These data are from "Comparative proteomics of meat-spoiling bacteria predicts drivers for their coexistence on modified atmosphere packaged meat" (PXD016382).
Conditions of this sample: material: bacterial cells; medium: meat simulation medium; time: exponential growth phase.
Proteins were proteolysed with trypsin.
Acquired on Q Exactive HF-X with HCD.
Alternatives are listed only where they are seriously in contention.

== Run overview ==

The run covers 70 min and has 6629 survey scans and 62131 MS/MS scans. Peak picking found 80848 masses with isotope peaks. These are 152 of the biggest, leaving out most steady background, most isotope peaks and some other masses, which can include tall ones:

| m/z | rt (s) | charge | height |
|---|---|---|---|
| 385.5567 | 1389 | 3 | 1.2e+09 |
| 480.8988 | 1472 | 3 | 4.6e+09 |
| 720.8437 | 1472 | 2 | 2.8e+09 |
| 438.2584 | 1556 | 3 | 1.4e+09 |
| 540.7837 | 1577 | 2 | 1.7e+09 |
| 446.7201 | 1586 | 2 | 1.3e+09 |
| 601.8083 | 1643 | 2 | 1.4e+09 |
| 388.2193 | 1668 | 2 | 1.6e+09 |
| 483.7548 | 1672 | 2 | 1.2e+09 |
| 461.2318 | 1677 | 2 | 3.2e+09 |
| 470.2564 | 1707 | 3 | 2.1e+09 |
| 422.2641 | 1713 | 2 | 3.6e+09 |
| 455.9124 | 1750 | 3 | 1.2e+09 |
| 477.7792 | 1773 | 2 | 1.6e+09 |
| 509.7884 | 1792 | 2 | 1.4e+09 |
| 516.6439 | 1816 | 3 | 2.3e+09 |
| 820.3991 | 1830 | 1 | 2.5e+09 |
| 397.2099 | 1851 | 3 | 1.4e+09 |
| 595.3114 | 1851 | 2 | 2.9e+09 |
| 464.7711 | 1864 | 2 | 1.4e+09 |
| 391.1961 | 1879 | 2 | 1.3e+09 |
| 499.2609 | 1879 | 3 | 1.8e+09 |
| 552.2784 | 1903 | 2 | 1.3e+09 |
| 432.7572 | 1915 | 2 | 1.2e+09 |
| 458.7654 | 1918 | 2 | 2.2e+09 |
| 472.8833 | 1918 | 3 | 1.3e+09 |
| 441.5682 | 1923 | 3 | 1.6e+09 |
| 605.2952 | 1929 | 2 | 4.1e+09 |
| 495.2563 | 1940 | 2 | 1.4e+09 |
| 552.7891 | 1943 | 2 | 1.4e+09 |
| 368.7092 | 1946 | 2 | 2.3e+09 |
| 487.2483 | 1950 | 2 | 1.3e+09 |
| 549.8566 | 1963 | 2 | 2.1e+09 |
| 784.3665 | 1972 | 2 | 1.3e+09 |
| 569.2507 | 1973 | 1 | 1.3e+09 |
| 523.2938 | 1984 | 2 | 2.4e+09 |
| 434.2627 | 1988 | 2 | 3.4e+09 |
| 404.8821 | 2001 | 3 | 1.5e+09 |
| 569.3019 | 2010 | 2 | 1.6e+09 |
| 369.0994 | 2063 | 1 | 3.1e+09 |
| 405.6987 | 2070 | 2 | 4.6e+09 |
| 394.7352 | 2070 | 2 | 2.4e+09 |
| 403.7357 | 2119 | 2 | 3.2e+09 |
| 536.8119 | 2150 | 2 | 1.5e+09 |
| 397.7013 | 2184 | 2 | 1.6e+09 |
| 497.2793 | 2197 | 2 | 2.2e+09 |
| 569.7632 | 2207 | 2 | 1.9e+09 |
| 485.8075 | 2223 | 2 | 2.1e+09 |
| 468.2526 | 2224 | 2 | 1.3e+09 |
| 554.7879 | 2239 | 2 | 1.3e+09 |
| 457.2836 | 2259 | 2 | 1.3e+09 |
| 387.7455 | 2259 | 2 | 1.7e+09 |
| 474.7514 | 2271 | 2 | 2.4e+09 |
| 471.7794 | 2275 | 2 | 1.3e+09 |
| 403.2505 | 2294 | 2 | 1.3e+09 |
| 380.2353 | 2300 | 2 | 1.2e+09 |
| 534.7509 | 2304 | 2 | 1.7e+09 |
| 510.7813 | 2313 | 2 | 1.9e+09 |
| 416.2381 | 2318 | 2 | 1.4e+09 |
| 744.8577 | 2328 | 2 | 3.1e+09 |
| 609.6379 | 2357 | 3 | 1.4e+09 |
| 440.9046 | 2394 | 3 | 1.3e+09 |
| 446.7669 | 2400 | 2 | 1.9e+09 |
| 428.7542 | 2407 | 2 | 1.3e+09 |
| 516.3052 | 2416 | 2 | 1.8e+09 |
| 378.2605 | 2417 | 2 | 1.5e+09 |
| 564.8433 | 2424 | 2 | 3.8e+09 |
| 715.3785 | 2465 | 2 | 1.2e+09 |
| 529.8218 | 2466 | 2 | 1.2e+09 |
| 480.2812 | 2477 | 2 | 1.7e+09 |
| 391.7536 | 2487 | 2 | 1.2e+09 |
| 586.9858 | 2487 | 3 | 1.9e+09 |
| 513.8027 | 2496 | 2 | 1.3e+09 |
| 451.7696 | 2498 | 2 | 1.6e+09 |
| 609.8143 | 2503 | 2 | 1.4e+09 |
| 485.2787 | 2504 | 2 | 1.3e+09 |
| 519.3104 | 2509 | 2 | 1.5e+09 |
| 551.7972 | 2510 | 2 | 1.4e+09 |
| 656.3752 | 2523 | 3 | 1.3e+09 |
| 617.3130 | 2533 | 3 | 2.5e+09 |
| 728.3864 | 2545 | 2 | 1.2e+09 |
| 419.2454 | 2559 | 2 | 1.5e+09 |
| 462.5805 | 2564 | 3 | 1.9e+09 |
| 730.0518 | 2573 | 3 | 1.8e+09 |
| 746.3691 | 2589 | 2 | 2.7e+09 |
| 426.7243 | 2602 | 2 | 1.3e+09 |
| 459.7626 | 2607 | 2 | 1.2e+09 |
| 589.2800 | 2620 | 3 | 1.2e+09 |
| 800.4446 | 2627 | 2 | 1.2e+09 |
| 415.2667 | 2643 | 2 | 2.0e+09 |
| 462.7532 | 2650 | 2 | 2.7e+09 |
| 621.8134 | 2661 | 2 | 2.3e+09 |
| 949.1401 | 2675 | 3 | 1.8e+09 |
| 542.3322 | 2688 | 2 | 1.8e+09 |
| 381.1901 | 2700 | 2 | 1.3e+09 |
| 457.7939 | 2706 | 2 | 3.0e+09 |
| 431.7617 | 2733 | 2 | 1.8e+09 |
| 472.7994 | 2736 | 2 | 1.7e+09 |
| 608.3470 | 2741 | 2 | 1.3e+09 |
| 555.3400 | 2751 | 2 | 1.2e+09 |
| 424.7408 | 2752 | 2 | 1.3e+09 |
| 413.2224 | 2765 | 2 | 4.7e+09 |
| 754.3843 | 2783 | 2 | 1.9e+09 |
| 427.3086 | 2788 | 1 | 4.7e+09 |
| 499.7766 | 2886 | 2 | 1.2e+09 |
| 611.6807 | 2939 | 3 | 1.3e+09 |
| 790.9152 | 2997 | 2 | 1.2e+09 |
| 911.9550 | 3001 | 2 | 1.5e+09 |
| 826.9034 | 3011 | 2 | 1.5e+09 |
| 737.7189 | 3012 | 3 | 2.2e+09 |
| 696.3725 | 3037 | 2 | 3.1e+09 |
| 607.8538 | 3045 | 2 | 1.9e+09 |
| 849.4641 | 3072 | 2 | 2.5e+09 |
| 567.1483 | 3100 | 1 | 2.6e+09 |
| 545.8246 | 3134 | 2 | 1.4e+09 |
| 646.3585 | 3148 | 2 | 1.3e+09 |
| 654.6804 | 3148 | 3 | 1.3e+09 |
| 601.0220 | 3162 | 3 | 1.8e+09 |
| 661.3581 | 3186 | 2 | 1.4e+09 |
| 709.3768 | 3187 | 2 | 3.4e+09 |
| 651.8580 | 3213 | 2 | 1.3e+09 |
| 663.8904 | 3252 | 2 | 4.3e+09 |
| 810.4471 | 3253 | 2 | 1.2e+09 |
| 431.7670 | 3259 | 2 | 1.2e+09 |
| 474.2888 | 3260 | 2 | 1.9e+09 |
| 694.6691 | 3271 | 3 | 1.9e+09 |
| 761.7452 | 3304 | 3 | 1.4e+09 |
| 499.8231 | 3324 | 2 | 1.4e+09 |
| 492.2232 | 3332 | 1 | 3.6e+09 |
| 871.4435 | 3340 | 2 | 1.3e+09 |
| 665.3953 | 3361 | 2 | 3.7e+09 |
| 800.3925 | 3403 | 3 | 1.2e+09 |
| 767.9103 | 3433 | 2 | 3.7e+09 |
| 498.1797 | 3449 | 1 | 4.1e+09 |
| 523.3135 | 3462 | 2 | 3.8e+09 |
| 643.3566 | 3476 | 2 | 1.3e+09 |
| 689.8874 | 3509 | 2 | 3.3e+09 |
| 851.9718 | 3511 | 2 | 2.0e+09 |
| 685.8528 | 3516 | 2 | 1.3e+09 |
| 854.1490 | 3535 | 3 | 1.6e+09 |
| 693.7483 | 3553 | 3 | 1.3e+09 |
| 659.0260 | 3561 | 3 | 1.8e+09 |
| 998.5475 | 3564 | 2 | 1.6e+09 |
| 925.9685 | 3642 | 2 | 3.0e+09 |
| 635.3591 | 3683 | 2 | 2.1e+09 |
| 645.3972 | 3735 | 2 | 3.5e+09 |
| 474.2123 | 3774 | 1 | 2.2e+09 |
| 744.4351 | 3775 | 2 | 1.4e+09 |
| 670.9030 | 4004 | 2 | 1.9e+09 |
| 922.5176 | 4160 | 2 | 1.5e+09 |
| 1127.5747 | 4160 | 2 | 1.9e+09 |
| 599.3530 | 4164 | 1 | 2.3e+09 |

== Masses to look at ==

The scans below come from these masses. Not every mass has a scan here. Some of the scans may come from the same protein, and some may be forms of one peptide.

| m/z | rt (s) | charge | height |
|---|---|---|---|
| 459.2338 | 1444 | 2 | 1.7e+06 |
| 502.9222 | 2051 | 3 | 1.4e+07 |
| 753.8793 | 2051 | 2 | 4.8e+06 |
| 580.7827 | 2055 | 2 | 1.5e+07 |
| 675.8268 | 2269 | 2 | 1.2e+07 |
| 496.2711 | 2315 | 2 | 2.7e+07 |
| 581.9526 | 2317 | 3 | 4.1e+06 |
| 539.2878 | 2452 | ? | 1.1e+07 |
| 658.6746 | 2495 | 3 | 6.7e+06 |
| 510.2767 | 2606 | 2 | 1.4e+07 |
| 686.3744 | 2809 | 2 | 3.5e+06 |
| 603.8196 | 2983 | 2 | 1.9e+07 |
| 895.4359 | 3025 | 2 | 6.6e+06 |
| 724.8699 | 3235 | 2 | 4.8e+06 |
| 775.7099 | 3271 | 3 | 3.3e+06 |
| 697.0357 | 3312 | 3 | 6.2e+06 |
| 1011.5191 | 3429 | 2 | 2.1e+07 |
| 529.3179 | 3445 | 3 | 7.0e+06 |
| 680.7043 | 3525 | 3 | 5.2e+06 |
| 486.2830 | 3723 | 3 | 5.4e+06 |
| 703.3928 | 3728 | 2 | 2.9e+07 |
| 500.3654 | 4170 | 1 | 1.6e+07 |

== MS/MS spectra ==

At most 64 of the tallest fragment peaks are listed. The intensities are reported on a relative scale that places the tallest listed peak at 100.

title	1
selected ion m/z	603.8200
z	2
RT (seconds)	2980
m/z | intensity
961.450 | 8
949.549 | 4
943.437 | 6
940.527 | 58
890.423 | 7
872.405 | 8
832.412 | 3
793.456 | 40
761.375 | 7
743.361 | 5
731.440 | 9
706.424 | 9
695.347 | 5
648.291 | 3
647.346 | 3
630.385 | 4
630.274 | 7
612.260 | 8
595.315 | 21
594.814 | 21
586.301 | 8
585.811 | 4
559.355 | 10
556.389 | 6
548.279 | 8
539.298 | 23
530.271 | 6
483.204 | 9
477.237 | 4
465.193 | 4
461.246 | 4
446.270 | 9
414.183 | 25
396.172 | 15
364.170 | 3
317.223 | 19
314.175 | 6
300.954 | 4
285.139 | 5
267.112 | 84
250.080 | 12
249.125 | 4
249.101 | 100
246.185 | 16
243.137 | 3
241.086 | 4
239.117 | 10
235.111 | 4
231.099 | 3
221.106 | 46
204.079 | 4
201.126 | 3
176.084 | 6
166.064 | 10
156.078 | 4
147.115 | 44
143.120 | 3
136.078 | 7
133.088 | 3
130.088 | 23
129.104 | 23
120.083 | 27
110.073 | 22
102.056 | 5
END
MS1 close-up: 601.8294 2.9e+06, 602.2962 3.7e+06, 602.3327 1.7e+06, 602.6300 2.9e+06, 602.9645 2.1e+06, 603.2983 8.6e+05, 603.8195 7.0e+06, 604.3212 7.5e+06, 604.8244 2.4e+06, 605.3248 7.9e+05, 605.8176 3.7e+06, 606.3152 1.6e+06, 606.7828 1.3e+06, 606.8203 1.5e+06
Peak assignments:
mz,ion
147.115,y1
246.185,y2
317.223,y3
446.270,y4
559.355,y5
706.424,y6
793.456,y7
940.527,y8
539.298,y9++
267.112,b2
414.183,b3
648.291,b5
761.375,b6
890.423,b7
961.450,b8
129.104,y1-H2O
130.088,y1-NH3
249.101,b2-H2O
396.172,b3-H2O
483.204,b4-H2O
630.274,b5-H2O
743.361,b6-H2O
872.405,b7-H2O
943.437,b8-H2O
102.056,a1
239.117,a2
594.814,p-H2O++
235.111,internal FS
243.137,internal LE
285.139,internal HF
314.175,internal LEA
461.246,internal FLEA
110.073,imm H
120.083,imm F
595.315,p-H2O++ isotope
Ranked matches: {"EHFSFLEAVK": "99%"}
Protein: isochorismate synthase (RAK27_10685, A0AAW9JWX6)

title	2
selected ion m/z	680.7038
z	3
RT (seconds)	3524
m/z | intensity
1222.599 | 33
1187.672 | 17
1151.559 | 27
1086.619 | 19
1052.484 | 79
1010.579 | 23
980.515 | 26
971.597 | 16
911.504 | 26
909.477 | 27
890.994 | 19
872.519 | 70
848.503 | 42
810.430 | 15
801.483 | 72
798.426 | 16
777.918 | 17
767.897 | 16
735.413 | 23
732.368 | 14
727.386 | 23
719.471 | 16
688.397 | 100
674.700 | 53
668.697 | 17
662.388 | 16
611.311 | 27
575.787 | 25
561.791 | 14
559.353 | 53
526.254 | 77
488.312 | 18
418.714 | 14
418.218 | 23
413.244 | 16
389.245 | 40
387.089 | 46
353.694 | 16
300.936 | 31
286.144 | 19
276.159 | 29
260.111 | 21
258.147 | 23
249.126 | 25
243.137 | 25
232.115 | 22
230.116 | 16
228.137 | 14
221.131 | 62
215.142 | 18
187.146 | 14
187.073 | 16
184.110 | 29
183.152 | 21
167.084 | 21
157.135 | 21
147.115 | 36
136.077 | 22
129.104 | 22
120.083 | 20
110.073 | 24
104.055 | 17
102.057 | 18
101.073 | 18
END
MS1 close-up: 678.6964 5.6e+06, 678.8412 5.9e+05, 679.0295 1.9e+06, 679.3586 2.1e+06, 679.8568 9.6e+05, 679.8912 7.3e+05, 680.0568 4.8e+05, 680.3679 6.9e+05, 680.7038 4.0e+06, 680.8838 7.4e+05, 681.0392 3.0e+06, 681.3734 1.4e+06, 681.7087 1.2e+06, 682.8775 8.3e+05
Peak assignments:
mz,ion
147.115,y1
276.159,y2
389.245,y3
488.312,y4
559.353,y5
688.397,y6
801.483,y7
872.519,y8
971.597,y9
1086.619,y10
1187.672,y11
727.386,y13++
777.918,y14++
890.994,y16++
260.111,b2
129.104,y1-H2O
258.147,y2-H2O
353.694,b6-H2O++
418.218,b7-H2O++
1052.484,b9-NH3
526.254,b9-H2O++
1151.559,b10-NH3
575.787,b10-H2O++
1222.599,b11-NH3
611.311,b11-H2O++
732.368,b13-H2O++
767.897,b14-H2O++
101.073,a1
232.115,a2
674.700,p-H2O+++
187.146,internal LT-CO
215.142,internal LT
243.137,internal IE
413.244,internal VAIE
102.057,imm E
104.055,imm M
110.073,imm H
Ranked matches: {"QMLLTHETDVAIEAVLEK": "99%"}
Protein: isochorismate synthase (RAK27_10685, A0AAW9JWX6)
Apparently also in the isolation window: EGVISTEEALVLLENSAHK [z=3] - b2 187.073, b3 286.144, y7 798.426, y8 911.504, y9 1010.579

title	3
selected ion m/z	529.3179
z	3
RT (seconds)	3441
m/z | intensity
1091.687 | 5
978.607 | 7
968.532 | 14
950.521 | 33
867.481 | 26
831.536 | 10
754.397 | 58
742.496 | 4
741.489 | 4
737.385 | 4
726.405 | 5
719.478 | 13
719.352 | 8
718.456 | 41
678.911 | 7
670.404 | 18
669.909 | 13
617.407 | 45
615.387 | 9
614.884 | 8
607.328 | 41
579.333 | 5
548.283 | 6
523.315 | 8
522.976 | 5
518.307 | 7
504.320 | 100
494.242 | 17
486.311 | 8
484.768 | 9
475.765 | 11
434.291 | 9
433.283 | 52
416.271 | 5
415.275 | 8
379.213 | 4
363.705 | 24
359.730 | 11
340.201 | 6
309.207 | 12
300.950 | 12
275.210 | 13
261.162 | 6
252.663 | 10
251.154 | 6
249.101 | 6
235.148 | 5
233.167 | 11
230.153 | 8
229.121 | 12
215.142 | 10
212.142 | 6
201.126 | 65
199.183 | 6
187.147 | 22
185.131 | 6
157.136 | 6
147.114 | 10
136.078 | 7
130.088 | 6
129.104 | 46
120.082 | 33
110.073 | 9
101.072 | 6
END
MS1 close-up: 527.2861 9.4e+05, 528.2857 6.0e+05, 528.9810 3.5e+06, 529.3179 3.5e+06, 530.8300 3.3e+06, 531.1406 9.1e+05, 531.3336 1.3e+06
Peak assignments:
mz,ion
147.114,y1
275.210,y2
433.283,y4
504.320,y5
252.663,y5++
617.407,y6
309.207,y6++
718.456,y7
359.730,y7++
831.536,y8
416.271,y8++
978.607,y9
1091.687,y10
614.884,y11++
678.911,y12++
229.121,b2
494.242,b4
607.328,b5
754.397,b6
867.481,b7
968.532,b8
484.768,b8++
129.104,y1-H2O
130.088,y1-NH3
415.275,y4-H2O
486.311,y5-H2O
669.909,y12-H2O++
670.404,y12-NH3++
950.521,b8-H2O
475.765,b8-H2O++
201.126,a2
579.333,a5
726.405,a6
522.976,p-H2O+++
157.136,internal LA-CO
185.131,internal LA
187.147,internal LT-CO
212.142,internal TK-H2O
215.142,internal LT
230.153,internal TK
233.167,internal LF-CO
251.154,internal HL
261.162,internal LF
379.213,internal IQH
101.072,imm Q
110.073,imm H
120.082,imm F
523.315,p-H2O+++ isotope
615.387,y11++ isotope
Ranked matches: {"DIQHLFLTLAGTKK as its M+1 isotope": "99%"}
Protein: isochorismate synthase (RAK27_10685, A0AAW9JWX6)

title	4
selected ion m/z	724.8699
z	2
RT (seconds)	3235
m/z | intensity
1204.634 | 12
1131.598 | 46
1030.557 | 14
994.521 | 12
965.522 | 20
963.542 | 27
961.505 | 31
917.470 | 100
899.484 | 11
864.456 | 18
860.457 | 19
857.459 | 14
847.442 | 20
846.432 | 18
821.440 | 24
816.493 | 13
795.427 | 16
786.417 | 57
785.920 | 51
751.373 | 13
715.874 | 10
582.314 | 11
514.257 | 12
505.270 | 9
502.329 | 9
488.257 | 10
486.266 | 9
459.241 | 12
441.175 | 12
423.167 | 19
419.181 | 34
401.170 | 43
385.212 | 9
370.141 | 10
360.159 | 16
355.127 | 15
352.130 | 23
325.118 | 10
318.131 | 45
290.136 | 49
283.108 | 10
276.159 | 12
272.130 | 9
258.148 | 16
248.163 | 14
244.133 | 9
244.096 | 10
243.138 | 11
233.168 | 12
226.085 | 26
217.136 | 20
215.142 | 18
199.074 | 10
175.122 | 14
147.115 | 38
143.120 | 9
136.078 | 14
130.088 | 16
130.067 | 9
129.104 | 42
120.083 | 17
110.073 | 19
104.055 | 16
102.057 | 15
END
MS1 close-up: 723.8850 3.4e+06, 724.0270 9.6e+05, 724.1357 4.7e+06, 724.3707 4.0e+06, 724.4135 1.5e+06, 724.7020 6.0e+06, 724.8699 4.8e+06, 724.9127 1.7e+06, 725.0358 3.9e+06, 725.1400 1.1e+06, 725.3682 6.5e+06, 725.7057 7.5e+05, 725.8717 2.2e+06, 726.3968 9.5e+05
Peak assignments:
mz,ion
147.115,y1
505.270,y5
917.470,y9
459.241,y9++
1030.557,y10
1131.598,y11
318.131,b2
419.181,b3
129.104,y1-H2O
130.088,y1-NH3
401.170,b3-H2O
514.257,b4-H2O
290.136,a2
272.130,internal EAA
102.057,imm E
104.055,imm M
Ranked matches: {"MWTLPSDISEAAK": "90%"}
Protein: isochorismate synthase (RAK27_10685, A0AAW9JWX6)

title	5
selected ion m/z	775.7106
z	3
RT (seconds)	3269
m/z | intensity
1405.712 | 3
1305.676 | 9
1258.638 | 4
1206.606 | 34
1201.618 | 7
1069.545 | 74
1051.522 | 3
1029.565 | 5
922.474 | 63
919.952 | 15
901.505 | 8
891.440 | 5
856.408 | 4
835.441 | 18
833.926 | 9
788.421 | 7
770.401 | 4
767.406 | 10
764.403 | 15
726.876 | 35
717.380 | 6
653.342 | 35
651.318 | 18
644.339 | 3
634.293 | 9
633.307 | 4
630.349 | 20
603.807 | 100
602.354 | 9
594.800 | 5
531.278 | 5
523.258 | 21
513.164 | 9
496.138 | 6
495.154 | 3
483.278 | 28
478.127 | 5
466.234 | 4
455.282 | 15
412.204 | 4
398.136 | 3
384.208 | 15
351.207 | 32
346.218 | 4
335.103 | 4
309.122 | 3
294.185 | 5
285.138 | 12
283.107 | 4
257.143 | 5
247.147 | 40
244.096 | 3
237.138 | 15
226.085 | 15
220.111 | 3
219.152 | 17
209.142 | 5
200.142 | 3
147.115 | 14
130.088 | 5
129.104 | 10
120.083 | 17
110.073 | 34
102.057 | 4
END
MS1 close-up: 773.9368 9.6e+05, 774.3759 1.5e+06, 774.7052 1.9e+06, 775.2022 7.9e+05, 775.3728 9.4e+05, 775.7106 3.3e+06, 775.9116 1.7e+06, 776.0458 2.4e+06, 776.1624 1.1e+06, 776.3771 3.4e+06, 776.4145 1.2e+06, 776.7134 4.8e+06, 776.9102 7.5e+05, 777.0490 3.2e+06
Peak assignments:
mz,ion
147.115,y1
294.185,y2
351.207,y3
466.234,y4
523.258,y5
651.318,y6
764.403,y7
835.441,y8
922.474,y9
1069.545,y10
1206.606,y11
603.807,y11++
129.104,y1-H2O
130.088,y1-NH3
633.307,y6-H2O
634.293,y6-NH3
594.800,y11-H2O++
219.152,internal VF-CO
226.085,internal EN-H2O
244.096,internal EN
247.147,internal VF
257.143,internal HF-CO
285.138,internal HF
102.057,imm E
110.073,imm H
120.083,imm F
Ranked matches: {"TRENGEDVFAHFSAIQGDGFK": "99%"}
Protein: Cold-shock protein (KII88_07250, A0AB35G037, Leuconostoc gelidum)

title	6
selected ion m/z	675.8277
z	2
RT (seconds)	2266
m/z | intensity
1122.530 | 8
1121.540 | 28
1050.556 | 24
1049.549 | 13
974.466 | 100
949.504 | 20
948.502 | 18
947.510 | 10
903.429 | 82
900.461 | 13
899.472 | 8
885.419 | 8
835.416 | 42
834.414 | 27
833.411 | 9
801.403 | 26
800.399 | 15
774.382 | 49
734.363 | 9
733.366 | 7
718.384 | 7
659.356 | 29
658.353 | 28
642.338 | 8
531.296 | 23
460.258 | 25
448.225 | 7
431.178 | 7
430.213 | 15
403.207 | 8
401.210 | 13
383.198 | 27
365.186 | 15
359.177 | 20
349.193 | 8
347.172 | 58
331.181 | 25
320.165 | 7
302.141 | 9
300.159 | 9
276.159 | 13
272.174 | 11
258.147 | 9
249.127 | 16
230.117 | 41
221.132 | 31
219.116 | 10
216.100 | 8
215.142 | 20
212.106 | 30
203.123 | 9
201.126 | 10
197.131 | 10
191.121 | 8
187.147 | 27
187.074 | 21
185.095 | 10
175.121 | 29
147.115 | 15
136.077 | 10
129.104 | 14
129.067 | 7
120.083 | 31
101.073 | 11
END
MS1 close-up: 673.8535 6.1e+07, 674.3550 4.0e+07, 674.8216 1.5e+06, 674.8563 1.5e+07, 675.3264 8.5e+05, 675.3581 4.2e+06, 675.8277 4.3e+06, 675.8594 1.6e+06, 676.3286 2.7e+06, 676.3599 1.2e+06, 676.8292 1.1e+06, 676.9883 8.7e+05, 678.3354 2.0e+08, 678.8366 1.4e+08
Peak assignments:
mz,ion
175.121,y1
347.172,y3
460.258,y4
531.296,y5
659.356,y6
774.382,y7
903.429,y8
974.466,y9
1121.540,y10
129.067,b2
230.117,b3
448.225,b5
885.419,y8-H2O
212.106,b3-H2O
359.177,b4-H2O
430.213,b5-H2O
101.073,a2
191.121,internal FA-CO
219.116,internal FA
221.132,internal TF-CO
249.127,internal TF
320.165,internal ATF
120.083,imm F
Ranked matches: {"GATFAEDQAIGDR": "99%"}
Protein: isochorismate synthase (RAK27_10685, A0AAW9JWX6)

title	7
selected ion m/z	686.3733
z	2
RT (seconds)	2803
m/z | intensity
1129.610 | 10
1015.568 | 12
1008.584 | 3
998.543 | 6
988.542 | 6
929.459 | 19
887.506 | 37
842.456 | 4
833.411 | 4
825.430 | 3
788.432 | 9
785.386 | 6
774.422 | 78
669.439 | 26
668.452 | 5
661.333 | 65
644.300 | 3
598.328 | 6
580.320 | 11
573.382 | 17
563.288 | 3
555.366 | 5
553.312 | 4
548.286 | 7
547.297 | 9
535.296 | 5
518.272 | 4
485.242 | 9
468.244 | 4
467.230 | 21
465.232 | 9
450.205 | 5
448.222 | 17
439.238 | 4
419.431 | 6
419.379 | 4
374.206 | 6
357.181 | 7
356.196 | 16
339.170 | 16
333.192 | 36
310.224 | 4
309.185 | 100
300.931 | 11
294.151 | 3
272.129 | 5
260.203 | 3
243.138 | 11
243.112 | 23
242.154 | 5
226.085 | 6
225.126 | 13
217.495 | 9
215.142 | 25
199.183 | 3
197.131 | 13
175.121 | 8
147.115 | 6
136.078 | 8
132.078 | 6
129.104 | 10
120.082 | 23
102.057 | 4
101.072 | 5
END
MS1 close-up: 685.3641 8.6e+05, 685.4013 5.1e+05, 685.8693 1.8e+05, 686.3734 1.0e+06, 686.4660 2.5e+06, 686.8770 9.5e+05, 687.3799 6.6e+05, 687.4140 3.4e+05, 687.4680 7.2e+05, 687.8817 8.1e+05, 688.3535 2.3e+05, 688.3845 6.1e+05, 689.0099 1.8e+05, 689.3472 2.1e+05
Peak assignments:
mz,ion
175.121,y1
333.192,y3
448.222,y4
547.297,y5
661.333,y6
774.422,y7
887.506,y8
1015.568,y9
1129.610,y10
243.138,b2
357.181,b3
485.242,b4
598.328,b5
998.543,y9-NH3
225.126,b2-H2O
339.170,b3-H2O
467.230,b4-H2O
580.320,b5-H2O
102.057,a1
215.142,a2
242.154,internal QL
243.112,internal NQ
272.129,internal VDG
356.196,internal LNQ
101.072,imm Q
Ranked matches: {"ELNQLINVDGTR": "99%"}
Protein: dTDP-4-dehydrorhamnose reductase (rfbD, A0AAW9JQ54)

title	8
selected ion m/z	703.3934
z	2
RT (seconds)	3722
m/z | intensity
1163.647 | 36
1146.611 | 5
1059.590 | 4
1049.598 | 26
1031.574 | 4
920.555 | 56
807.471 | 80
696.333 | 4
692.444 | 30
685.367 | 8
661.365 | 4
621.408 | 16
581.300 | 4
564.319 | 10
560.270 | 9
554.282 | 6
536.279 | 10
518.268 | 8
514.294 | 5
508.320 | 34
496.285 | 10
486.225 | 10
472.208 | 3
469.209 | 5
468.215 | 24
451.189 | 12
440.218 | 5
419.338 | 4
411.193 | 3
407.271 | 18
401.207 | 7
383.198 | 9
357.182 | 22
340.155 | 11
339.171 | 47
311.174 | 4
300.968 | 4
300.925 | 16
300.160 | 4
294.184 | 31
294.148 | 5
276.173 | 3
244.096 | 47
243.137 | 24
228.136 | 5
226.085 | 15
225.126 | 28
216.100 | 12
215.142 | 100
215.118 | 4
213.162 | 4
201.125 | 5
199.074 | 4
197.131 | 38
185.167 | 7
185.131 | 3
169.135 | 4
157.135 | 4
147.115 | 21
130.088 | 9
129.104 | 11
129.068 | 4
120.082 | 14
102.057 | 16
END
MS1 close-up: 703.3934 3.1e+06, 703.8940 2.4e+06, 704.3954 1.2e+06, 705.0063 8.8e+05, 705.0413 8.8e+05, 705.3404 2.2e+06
Peak assignments:
mz,ion
147.115,y1
294.184,y2
407.271,y3
508.320,y4
621.408,y5
692.444,y6
807.471,y7
920.555,y8
1049.598,y9
1163.647,y10
243.137,b2
357.182,b3
486.225,b4
129.104,y1-H2O
130.088,y1-NH3
276.173,y2-H2O
1146.611,y10-NH3
225.126,b2-H2O
339.171,b3-H2O
340.155,b3-NH3
468.215,b4-H2O
581.300,b5-H2O
696.333,b6-H2O
102.057,a1
215.142,a2
157.135,internal AL-CO
185.131,internal AL
216.100,internal NE-CO
226.085,internal NE-H2O
228.136,internal LN
244.096,internal NE
300.160,internal LDA
401.207,internal DALT
472.208,internal NELD
120.082,imm F
Ranked matches: {"ELNELDALTLFK": "99%"}
Protein: isochorismate synthase (RAK27_10685, A0AAW9JWX6)

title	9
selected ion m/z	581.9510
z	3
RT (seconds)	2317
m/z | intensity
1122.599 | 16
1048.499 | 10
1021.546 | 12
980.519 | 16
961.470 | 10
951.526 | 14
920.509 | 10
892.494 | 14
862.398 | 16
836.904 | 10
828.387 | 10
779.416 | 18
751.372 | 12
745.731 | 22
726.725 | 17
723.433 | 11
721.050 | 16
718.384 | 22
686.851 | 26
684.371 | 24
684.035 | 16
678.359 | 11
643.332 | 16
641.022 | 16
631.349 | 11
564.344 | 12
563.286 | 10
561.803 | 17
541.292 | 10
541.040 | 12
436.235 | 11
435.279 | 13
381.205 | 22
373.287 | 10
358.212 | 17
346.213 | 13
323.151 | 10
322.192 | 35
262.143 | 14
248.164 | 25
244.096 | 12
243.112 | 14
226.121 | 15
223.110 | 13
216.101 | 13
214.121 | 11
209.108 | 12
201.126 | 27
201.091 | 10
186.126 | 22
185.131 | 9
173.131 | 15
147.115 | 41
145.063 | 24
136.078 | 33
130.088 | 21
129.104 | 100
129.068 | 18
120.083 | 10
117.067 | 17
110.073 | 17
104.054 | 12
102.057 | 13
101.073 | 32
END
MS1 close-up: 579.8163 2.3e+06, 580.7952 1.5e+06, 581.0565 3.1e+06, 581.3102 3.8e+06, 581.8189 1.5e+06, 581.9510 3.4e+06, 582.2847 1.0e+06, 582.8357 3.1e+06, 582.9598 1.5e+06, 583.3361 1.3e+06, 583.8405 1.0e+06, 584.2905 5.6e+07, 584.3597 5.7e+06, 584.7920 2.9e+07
Peak assignments:
mz,ion
147.115,y1
262.143,y2
779.416,y6
892.494,y7
1021.546,y8
1122.599,y9
561.803,y9++
643.332,y10++
686.851,y11++
751.372,y12++
836.904,y14++
129.068,b2
243.112,b3
129.104,y1-H2O
130.088,y1-NH3
381.205,y6-H2O++
828.387,y14-NH3++
101.073,a2
102.057,imm E
120.083,imm F
136.078,imm Y
Ranked matches: {"AGNESYTELNQFKDK": "99%"}
Protein: isochorismate synthase (RAK27_10685, A0AAW9JWX6)

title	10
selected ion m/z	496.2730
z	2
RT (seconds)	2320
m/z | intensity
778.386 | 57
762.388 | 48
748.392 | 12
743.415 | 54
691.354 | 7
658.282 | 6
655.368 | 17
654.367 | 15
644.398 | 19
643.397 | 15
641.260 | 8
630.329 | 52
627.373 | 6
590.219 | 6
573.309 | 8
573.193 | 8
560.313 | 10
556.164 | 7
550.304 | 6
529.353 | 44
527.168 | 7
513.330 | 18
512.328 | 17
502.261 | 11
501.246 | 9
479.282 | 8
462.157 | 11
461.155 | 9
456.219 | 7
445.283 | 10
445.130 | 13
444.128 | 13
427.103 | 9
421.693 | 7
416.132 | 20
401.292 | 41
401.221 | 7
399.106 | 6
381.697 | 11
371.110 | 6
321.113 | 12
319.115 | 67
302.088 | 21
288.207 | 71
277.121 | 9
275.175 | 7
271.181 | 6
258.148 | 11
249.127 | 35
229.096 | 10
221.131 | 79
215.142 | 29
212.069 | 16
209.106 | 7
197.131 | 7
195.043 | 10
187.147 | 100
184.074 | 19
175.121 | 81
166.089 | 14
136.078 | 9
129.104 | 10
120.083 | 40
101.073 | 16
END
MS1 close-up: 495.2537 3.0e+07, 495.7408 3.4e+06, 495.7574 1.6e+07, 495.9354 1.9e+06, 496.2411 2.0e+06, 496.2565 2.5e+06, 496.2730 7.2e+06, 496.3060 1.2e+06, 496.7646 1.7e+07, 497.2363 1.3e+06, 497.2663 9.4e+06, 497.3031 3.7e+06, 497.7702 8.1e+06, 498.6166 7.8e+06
Peak assignments:
mz,ion
175.121,y1
401.221,y3
573.309,y5
630.329,y6
743.415,y7
249.127,b2
221.131,a2
120.083,imm F
Ranked matches: {"TFLGATPER": "99%"}
Protein: isochorismate synthase (RAK27_10685, A0AAW9JWX6)
Apparently also in the isolation window: TLSMDGIQK [z=2] - b2 215.142, y2 275.175, y4 445.283, y5 560.313, y6 691.354, y7 778.386

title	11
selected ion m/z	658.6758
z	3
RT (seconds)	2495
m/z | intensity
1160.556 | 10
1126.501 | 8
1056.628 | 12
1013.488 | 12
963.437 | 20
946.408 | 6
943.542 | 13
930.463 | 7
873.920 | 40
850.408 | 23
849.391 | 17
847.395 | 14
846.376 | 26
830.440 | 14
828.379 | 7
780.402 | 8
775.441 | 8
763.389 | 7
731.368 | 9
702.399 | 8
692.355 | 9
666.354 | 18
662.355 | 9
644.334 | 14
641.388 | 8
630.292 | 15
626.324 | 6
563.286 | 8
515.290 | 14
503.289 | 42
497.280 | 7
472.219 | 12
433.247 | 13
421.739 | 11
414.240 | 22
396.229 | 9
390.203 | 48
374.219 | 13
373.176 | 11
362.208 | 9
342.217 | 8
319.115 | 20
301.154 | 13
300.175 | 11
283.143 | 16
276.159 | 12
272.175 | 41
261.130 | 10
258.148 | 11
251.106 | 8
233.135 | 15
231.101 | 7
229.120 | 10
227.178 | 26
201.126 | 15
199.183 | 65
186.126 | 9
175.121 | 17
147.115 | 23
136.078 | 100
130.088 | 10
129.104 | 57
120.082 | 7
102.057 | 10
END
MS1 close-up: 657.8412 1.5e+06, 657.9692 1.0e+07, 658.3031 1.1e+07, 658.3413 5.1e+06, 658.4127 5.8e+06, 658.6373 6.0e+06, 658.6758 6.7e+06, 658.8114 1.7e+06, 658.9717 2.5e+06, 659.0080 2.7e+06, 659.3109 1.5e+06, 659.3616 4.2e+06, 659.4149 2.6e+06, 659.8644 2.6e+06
Peak assignments:
mz,ion
147.115,y1
362.208,y4
433.247,y5
692.355,y7
763.389,y8
1013.488,y10
1160.556,y11
873.920,y17++
930.463,y18++
227.178,b2
129.104,y1-H2O
130.088,y1-NH3
201.126,y2-NH3
515.290,y6-NH3
258.148,y6-NH3++
199.183,a2
102.057,imm E
120.082,imm F
136.078,imm Y
Ranked matches: {"LLSAEGNKFYSAC(+57.02)VAGSAK as its M+1 isotope": "99%"}
Protein: isochorismate synthase (RAK27_10685, A0AAW9JWX6)

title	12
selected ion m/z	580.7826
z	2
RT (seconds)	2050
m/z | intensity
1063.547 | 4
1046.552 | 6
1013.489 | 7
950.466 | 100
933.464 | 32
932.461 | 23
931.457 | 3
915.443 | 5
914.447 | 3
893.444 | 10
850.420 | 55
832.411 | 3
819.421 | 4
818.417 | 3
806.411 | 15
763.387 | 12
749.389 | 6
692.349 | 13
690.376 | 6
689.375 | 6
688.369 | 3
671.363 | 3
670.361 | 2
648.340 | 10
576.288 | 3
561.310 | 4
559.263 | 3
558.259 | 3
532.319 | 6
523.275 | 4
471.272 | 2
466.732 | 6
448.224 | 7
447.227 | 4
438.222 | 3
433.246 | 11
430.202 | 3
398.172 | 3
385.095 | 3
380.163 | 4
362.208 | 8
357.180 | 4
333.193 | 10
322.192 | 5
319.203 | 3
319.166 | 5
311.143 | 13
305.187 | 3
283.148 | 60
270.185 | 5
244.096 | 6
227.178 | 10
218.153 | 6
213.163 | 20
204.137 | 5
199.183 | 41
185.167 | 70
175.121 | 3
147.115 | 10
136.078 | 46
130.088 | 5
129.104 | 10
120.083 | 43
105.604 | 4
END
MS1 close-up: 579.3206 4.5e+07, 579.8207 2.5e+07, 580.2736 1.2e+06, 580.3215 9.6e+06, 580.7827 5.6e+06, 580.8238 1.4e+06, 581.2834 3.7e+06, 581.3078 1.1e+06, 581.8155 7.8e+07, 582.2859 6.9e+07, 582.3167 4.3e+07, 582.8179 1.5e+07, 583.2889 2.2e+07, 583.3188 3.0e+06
Peak assignments:
mz,ion
147.115,y1
218.153,y2
305.187,y3
362.208,y4
433.246,y5
532.319,y6
692.349,y7
763.387,y8
850.420,y9
1013.489,y10
311.143,b2
398.172,b3
129.104,y1-H2O
130.088,y1-NH3
832.411,y9-H2O
380.163,b3-H2O
283.148,a2
120.083,imm F
136.078,imm Y
Ranked matches: {"FYSAC(+57.02)VAGSAK": "99%"}
Protein: isochorismate synthase (RAK27_10685, A0AAW9JWX6)

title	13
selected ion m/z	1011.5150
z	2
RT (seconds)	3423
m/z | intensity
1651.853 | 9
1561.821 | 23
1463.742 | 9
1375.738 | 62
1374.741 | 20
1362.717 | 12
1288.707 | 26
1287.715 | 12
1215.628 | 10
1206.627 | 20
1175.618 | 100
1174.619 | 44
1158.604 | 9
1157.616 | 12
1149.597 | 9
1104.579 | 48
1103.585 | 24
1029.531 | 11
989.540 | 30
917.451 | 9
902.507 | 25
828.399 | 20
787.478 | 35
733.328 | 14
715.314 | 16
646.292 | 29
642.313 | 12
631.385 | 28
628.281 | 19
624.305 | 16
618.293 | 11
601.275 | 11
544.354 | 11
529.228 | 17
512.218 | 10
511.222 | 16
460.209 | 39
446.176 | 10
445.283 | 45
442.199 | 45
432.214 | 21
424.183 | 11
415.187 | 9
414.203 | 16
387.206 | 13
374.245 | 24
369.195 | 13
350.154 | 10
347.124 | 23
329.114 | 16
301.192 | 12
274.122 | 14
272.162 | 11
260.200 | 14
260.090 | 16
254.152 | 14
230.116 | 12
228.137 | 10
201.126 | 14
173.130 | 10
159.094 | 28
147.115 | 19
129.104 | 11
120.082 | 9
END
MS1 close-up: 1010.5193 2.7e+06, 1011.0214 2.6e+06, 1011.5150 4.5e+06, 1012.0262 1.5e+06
Peak assignments: none
Ranked matches: no confident match

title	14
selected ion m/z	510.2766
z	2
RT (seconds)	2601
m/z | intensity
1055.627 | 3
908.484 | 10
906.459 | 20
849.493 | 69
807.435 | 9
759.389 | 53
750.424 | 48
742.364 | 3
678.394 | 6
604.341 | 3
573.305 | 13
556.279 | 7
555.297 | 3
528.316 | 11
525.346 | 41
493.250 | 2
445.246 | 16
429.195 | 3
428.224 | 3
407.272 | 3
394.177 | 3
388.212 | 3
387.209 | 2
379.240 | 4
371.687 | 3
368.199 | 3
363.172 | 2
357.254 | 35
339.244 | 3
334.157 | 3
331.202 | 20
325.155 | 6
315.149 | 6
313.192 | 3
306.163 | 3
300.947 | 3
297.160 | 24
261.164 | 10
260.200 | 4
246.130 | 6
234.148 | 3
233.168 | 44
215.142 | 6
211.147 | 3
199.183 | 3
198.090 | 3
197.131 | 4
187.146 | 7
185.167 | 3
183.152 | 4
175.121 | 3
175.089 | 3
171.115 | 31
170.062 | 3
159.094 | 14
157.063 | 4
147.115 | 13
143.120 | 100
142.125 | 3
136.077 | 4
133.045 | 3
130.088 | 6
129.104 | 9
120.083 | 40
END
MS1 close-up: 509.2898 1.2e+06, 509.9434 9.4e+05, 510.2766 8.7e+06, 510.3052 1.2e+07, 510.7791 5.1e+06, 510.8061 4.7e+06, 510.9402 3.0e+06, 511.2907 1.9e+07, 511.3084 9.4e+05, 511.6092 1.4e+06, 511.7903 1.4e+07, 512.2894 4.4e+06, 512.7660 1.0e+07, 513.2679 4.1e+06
Peak assignments:
mz,ion
147.115,y1
234.148,y2
331.202,y3
445.246,y4
573.305,y5
759.389,y6
906.459,y7
261.164,b2
129.104,y1-H2O
130.088,y1-NH3
313.192,y3-H2O
428.224,y4-NH3
555.297,y5-H2O
556.279,y5-NH3
742.364,y6-NH3
371.687,y6-NH3++
233.168,a2
429.195,internal WQN
120.083,imm F
159.094,imm W
Ranked matches: {"IFWQNPSK": "99%"}
Protein: isochorismate synthase (RAK27_10685, A0AAW9JWX6)

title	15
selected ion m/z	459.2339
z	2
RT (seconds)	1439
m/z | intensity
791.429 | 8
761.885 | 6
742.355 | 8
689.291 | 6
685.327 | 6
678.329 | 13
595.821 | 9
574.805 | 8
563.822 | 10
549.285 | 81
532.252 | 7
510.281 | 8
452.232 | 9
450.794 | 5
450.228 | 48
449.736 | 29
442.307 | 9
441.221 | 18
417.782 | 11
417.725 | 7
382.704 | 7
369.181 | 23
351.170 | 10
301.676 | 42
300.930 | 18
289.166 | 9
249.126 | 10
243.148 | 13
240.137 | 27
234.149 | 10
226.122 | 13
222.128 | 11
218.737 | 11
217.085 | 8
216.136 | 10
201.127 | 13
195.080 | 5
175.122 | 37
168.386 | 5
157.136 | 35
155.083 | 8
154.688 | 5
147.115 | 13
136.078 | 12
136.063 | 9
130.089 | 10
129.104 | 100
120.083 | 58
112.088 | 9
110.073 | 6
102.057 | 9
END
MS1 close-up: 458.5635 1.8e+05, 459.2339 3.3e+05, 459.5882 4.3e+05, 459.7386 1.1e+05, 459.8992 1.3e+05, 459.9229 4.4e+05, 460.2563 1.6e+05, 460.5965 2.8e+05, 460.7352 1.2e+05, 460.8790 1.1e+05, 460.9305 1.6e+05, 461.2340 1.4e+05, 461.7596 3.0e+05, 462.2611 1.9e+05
Peak assignments:
mz,ion
175.122,y1
289.166,y2
452.232,y3
549.285,y4
678.329,y5
240.137,b2
369.181,b3
532.252,y4-NH3
222.128,b2-H2O
351.170,b3-H2O
450.228,p-H2O++
102.057,imm E
112.088,imm R-NH3
136.078,imm Y
Ranked matches: {"(-17.03)-QKEPYNR": "99%"}
Protein: isochorismate synthase (RAK27_10685, A0AAW9JWX6)

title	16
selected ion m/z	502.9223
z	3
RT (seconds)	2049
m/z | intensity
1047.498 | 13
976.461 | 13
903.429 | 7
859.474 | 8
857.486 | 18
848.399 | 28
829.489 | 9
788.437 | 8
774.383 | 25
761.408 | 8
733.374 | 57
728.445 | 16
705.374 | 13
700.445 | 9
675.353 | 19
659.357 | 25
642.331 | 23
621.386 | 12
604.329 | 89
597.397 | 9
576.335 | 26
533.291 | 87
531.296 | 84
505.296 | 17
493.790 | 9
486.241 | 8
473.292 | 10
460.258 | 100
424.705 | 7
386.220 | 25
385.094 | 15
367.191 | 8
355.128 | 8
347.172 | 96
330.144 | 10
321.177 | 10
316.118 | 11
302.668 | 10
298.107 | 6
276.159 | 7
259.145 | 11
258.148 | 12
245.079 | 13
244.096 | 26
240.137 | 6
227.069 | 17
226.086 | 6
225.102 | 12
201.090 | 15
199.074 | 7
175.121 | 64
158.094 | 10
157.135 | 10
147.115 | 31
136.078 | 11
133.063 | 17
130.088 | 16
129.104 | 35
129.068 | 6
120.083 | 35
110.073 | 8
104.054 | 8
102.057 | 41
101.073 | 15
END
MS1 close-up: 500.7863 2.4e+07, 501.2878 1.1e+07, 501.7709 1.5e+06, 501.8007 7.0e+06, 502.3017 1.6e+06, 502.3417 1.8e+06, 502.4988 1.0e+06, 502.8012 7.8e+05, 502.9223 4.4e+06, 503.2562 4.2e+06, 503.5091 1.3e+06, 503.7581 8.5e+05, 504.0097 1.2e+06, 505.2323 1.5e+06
Against scan 6, the neutral mass is about 156.10 Da heavier. Recurring here: scan 6's y1, y3, y4, y5, y6, y7 and y8. Moved by the same mass: that scan's b3 to 386.220 (b4 here), b5 to 604.329 (b6 here).
Peak assignments:
mz,ion
175.121,y1
347.172,y3
460.258,y4
531.296,y5
659.357,y6
774.383,y7
903.429,y8
386.220,b4
533.291,b5
604.329,b6
302.668,b6++
733.374,b7
367.191,b7++
848.399,b8
424.705,b8++
976.461,b9
1047.498,b10
158.094,y1-NH3
330.144,y3-NH3
642.331,y6-NH3
321.177,y6-H2O++
505.296,a5
576.335,a6
705.374,a7
129.068,internal GA
201.090,internal AE
227.069,internal ED-H2O
244.096,internal DQ
245.079,internal ED
298.107,internal AED-H2O
316.118,internal AED
101.073,imm Q
102.057,imm E
120.083,imm F
Ranked matches: {"RGATFAEDQAIGDR": "99%"}
Protein: isochorismate synthase (RAK27_10685, A0AAW9JWX6)

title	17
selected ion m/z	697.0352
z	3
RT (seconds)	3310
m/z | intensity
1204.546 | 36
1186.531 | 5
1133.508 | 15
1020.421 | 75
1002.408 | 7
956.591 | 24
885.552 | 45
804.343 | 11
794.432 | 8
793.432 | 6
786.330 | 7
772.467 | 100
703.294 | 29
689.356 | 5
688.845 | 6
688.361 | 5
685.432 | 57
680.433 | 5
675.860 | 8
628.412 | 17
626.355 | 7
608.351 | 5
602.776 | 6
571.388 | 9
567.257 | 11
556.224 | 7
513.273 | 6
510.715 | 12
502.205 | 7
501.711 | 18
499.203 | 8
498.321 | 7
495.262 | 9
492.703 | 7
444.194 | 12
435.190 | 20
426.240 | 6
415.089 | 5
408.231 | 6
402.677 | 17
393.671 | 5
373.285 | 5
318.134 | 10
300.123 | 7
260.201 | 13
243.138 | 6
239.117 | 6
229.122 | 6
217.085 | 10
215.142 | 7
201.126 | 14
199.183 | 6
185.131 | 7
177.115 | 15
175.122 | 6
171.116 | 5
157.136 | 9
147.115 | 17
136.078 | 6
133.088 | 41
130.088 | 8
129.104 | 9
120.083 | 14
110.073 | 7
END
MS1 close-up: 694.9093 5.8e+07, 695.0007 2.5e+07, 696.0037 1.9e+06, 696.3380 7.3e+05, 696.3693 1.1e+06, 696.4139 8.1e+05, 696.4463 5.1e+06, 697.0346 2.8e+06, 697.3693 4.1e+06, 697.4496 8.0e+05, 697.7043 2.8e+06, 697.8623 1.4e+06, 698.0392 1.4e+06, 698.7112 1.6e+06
Peak assignments:
mz,ion
147.115,y1
260.201,y2
373.285,y3
571.388,y5
628.412,y6
685.432,y7
772.467,y8
885.552,y9
956.591,y10
239.117,b2
499.203,b4
556.224,b5
703.294,b6
804.343,b7
402.677,b7++
1020.421,b9
510.715,b9++
1133.508,b10
567.257,b10++
1204.546,b11
602.776,b11++
129.104,y1-H2O
130.088,y1-NH3
786.330,b7-H2O
393.671,b7-H2O++
444.194,b8-H2O++
1002.408,b9-H2O
501.711,b9-H2O++
1186.531,b11-H2O
157.136,internal LA-CO
185.131,internal LA
201.126,internal IS
215.142,internal TL
217.085,internal TD
229.122,internal DL
300.123,internal TTD-H2O
318.134,internal TTD
435.190,internal EGFT
110.073,imm H
120.083,imm F
Ranked matches: {"HTMEGFTTDLAISGGPTLLK": "99%"}
Protein: isochorismate synthase (RAK27_10685, A0AAW9JWX6)

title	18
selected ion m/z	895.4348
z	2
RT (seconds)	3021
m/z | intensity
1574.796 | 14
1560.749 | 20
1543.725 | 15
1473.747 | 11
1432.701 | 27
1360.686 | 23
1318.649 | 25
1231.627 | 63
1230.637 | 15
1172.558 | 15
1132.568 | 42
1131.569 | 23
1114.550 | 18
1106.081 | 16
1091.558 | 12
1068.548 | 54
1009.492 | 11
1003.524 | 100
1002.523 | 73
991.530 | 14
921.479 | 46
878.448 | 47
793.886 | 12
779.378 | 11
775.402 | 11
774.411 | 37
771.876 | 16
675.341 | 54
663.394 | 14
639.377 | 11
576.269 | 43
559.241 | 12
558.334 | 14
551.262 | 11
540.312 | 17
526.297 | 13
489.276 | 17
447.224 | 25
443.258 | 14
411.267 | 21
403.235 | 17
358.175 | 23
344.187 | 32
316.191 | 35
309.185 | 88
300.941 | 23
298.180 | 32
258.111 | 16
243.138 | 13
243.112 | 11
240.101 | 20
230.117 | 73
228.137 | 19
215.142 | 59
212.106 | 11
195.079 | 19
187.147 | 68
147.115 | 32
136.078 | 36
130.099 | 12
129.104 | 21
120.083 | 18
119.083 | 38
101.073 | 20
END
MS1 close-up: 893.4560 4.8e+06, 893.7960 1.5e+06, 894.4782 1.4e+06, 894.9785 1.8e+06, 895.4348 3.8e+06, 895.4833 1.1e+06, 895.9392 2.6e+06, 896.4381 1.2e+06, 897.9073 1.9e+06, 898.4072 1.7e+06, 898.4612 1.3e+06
Peak assignments:
mz,ion
147.115,y1
447.224,y4
576.269,y5
675.341,y6
774.411,y7
921.479,y8
1068.548,y9
1231.627,y10
1318.649,y11
1432.701,y12
1560.749,y13
230.117,b2
358.175,b3
129.104,y1-H2O
559.241,y5-NH3
1543.725,y13-NH3
771.876,y13-H2O++
212.106,b2-H2O
101.073,imm Q
120.083,imm F
136.078,imm Y
Ranked matches: {"TQQNSYFFVVENGEK": "99%"}
Protein: isochorismate synthase (RAK27_10685, A0AAW9JWX6)

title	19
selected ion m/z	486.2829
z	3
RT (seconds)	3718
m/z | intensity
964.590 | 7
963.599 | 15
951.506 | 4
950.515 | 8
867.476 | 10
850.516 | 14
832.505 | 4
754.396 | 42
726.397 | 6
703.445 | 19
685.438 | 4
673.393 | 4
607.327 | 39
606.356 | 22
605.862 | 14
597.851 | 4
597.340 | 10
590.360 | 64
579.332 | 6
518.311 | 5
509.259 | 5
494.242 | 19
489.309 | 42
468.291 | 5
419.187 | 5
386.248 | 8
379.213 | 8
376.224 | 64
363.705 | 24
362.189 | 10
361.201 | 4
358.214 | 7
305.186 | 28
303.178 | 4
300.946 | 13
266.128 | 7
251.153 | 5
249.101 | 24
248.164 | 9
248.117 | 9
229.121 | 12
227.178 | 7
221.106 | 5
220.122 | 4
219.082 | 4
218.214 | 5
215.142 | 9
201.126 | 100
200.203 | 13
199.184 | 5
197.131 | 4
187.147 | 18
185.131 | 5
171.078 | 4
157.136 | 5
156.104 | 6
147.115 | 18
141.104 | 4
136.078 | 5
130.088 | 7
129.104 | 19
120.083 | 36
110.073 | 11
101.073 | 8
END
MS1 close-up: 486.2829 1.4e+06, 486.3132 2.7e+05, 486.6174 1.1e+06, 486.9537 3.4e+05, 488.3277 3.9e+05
Peak assignments:
mz,ion
147.115,y1
248.164,y2
305.186,y3
376.224,y4
489.309,y5
590.360,y6
703.445,y7
850.516,y8
963.599,y9
229.121,b2
494.242,b4
607.327,b5
754.396,b6
867.476,b7
129.104,y1-H2O
130.088,y1-NH3
358.214,y4-H2O
685.438,y7-H2O
832.505,y8-H2O
605.862,y11-H2O++
606.356,y11-NH3++
950.515,b8-H2O
951.506,b8-NH3
201.126,a2
579.332,a5
157.136,internal LA-CO
185.131,internal LA
187.147,internal LT-CO
197.131,internal LT-H2O
215.142,internal LT
251.153,internal HL
266.128,internal QH
379.213,internal IQH
101.073,imm Q
110.073,imm H
120.083,imm F
Ranked matches: {"DIQHLFLTLAGTK": "99%"}
Protein: isochorismate synthase (RAK27_10685, A0AAW9JWX6)

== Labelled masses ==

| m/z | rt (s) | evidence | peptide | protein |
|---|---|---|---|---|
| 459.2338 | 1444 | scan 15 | (-17.03)-QKEPYNR | isochorismate synthase (A0AAW9JWX6) |
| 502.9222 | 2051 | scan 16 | RGATFAEDQAIGDR | isochorismate synthase (A0AAW9JWX6) |
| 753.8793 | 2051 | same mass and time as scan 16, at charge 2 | RGATFAEDQAIGDR | isochorismate synthase (A0AAW9JWX6) |
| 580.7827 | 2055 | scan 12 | FYSAC(+57.02)VAGSAK | isochorismate synthase (A0AAW9JWX6) |
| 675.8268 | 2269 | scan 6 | GATFAEDQAIGDR | isochorismate synthase (A0AAW9JWX6) |
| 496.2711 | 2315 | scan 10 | TFLGATPER | isochorismate synthase (A0AAW9JWX6) |
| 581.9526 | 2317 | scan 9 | AGNESYTELNQFKDK | isochorismate synthase (A0AAW9JWX6) |
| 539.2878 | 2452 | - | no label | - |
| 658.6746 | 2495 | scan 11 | LLSAEGNKFYSAC(+57.02)VAGSAK as its M+1 isotope | isochorismate synthase (A0AAW9JWX6) |
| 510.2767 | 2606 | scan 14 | IFWQNPSK | isochorismate synthase (A0AAW9JWX6) |
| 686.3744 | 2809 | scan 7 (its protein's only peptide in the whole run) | ELNQLINVDGTR | rfbD (rests on one peptide) |
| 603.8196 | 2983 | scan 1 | EHFSFLEAVK | isochorismate synthase (A0AAW9JWX6) |
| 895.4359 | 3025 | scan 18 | TQQNSYFFVVENGEK | isochorismate synthase (A0AAW9JWX6) |
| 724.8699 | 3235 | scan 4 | MWTLPSDISEAAK | isochorismate synthase (A0AAW9JWX6) |
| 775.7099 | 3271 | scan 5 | TRENGEDVFAHFSAIQGDGFK | Cold-shock protein (A0AB35G037) |
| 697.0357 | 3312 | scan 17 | HTMEGFTTDLAISGGPTLLK | isochorismate synthase (A0AAW9JWX6) |
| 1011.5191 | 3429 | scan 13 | no label | - |
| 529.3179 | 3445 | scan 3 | DIQHLFLTLAGTKK as its M+1 isotope | isochorismate synthase (A0AAW9JWX6) |
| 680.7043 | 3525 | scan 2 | QMLLTHETDVAIEAVLEK | isochorismate synthase (A0AAW9JWX6) |
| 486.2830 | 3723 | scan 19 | DIQHLFLTLAGTK | isochorismate synthase (A0AAW9JWX6) |
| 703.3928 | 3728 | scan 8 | ELNELDALTLFK | isochorismate synthase (A0AAW9JWX6) |
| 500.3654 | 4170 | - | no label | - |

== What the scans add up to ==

- Scans 1, 2, 3, 4, 6, 8, 9, 10, 11, 12, 14, 15, 16, 17, 18 and 19: 16 peptides of isochorismate synthase (RAK27_10685, A0AAW9JWX6). These scans cover residues 1-13, 29-40, 51-58, 75-89, 222-239, 243-299, 319-338, 341-364 and 386-392 of its 462 residues.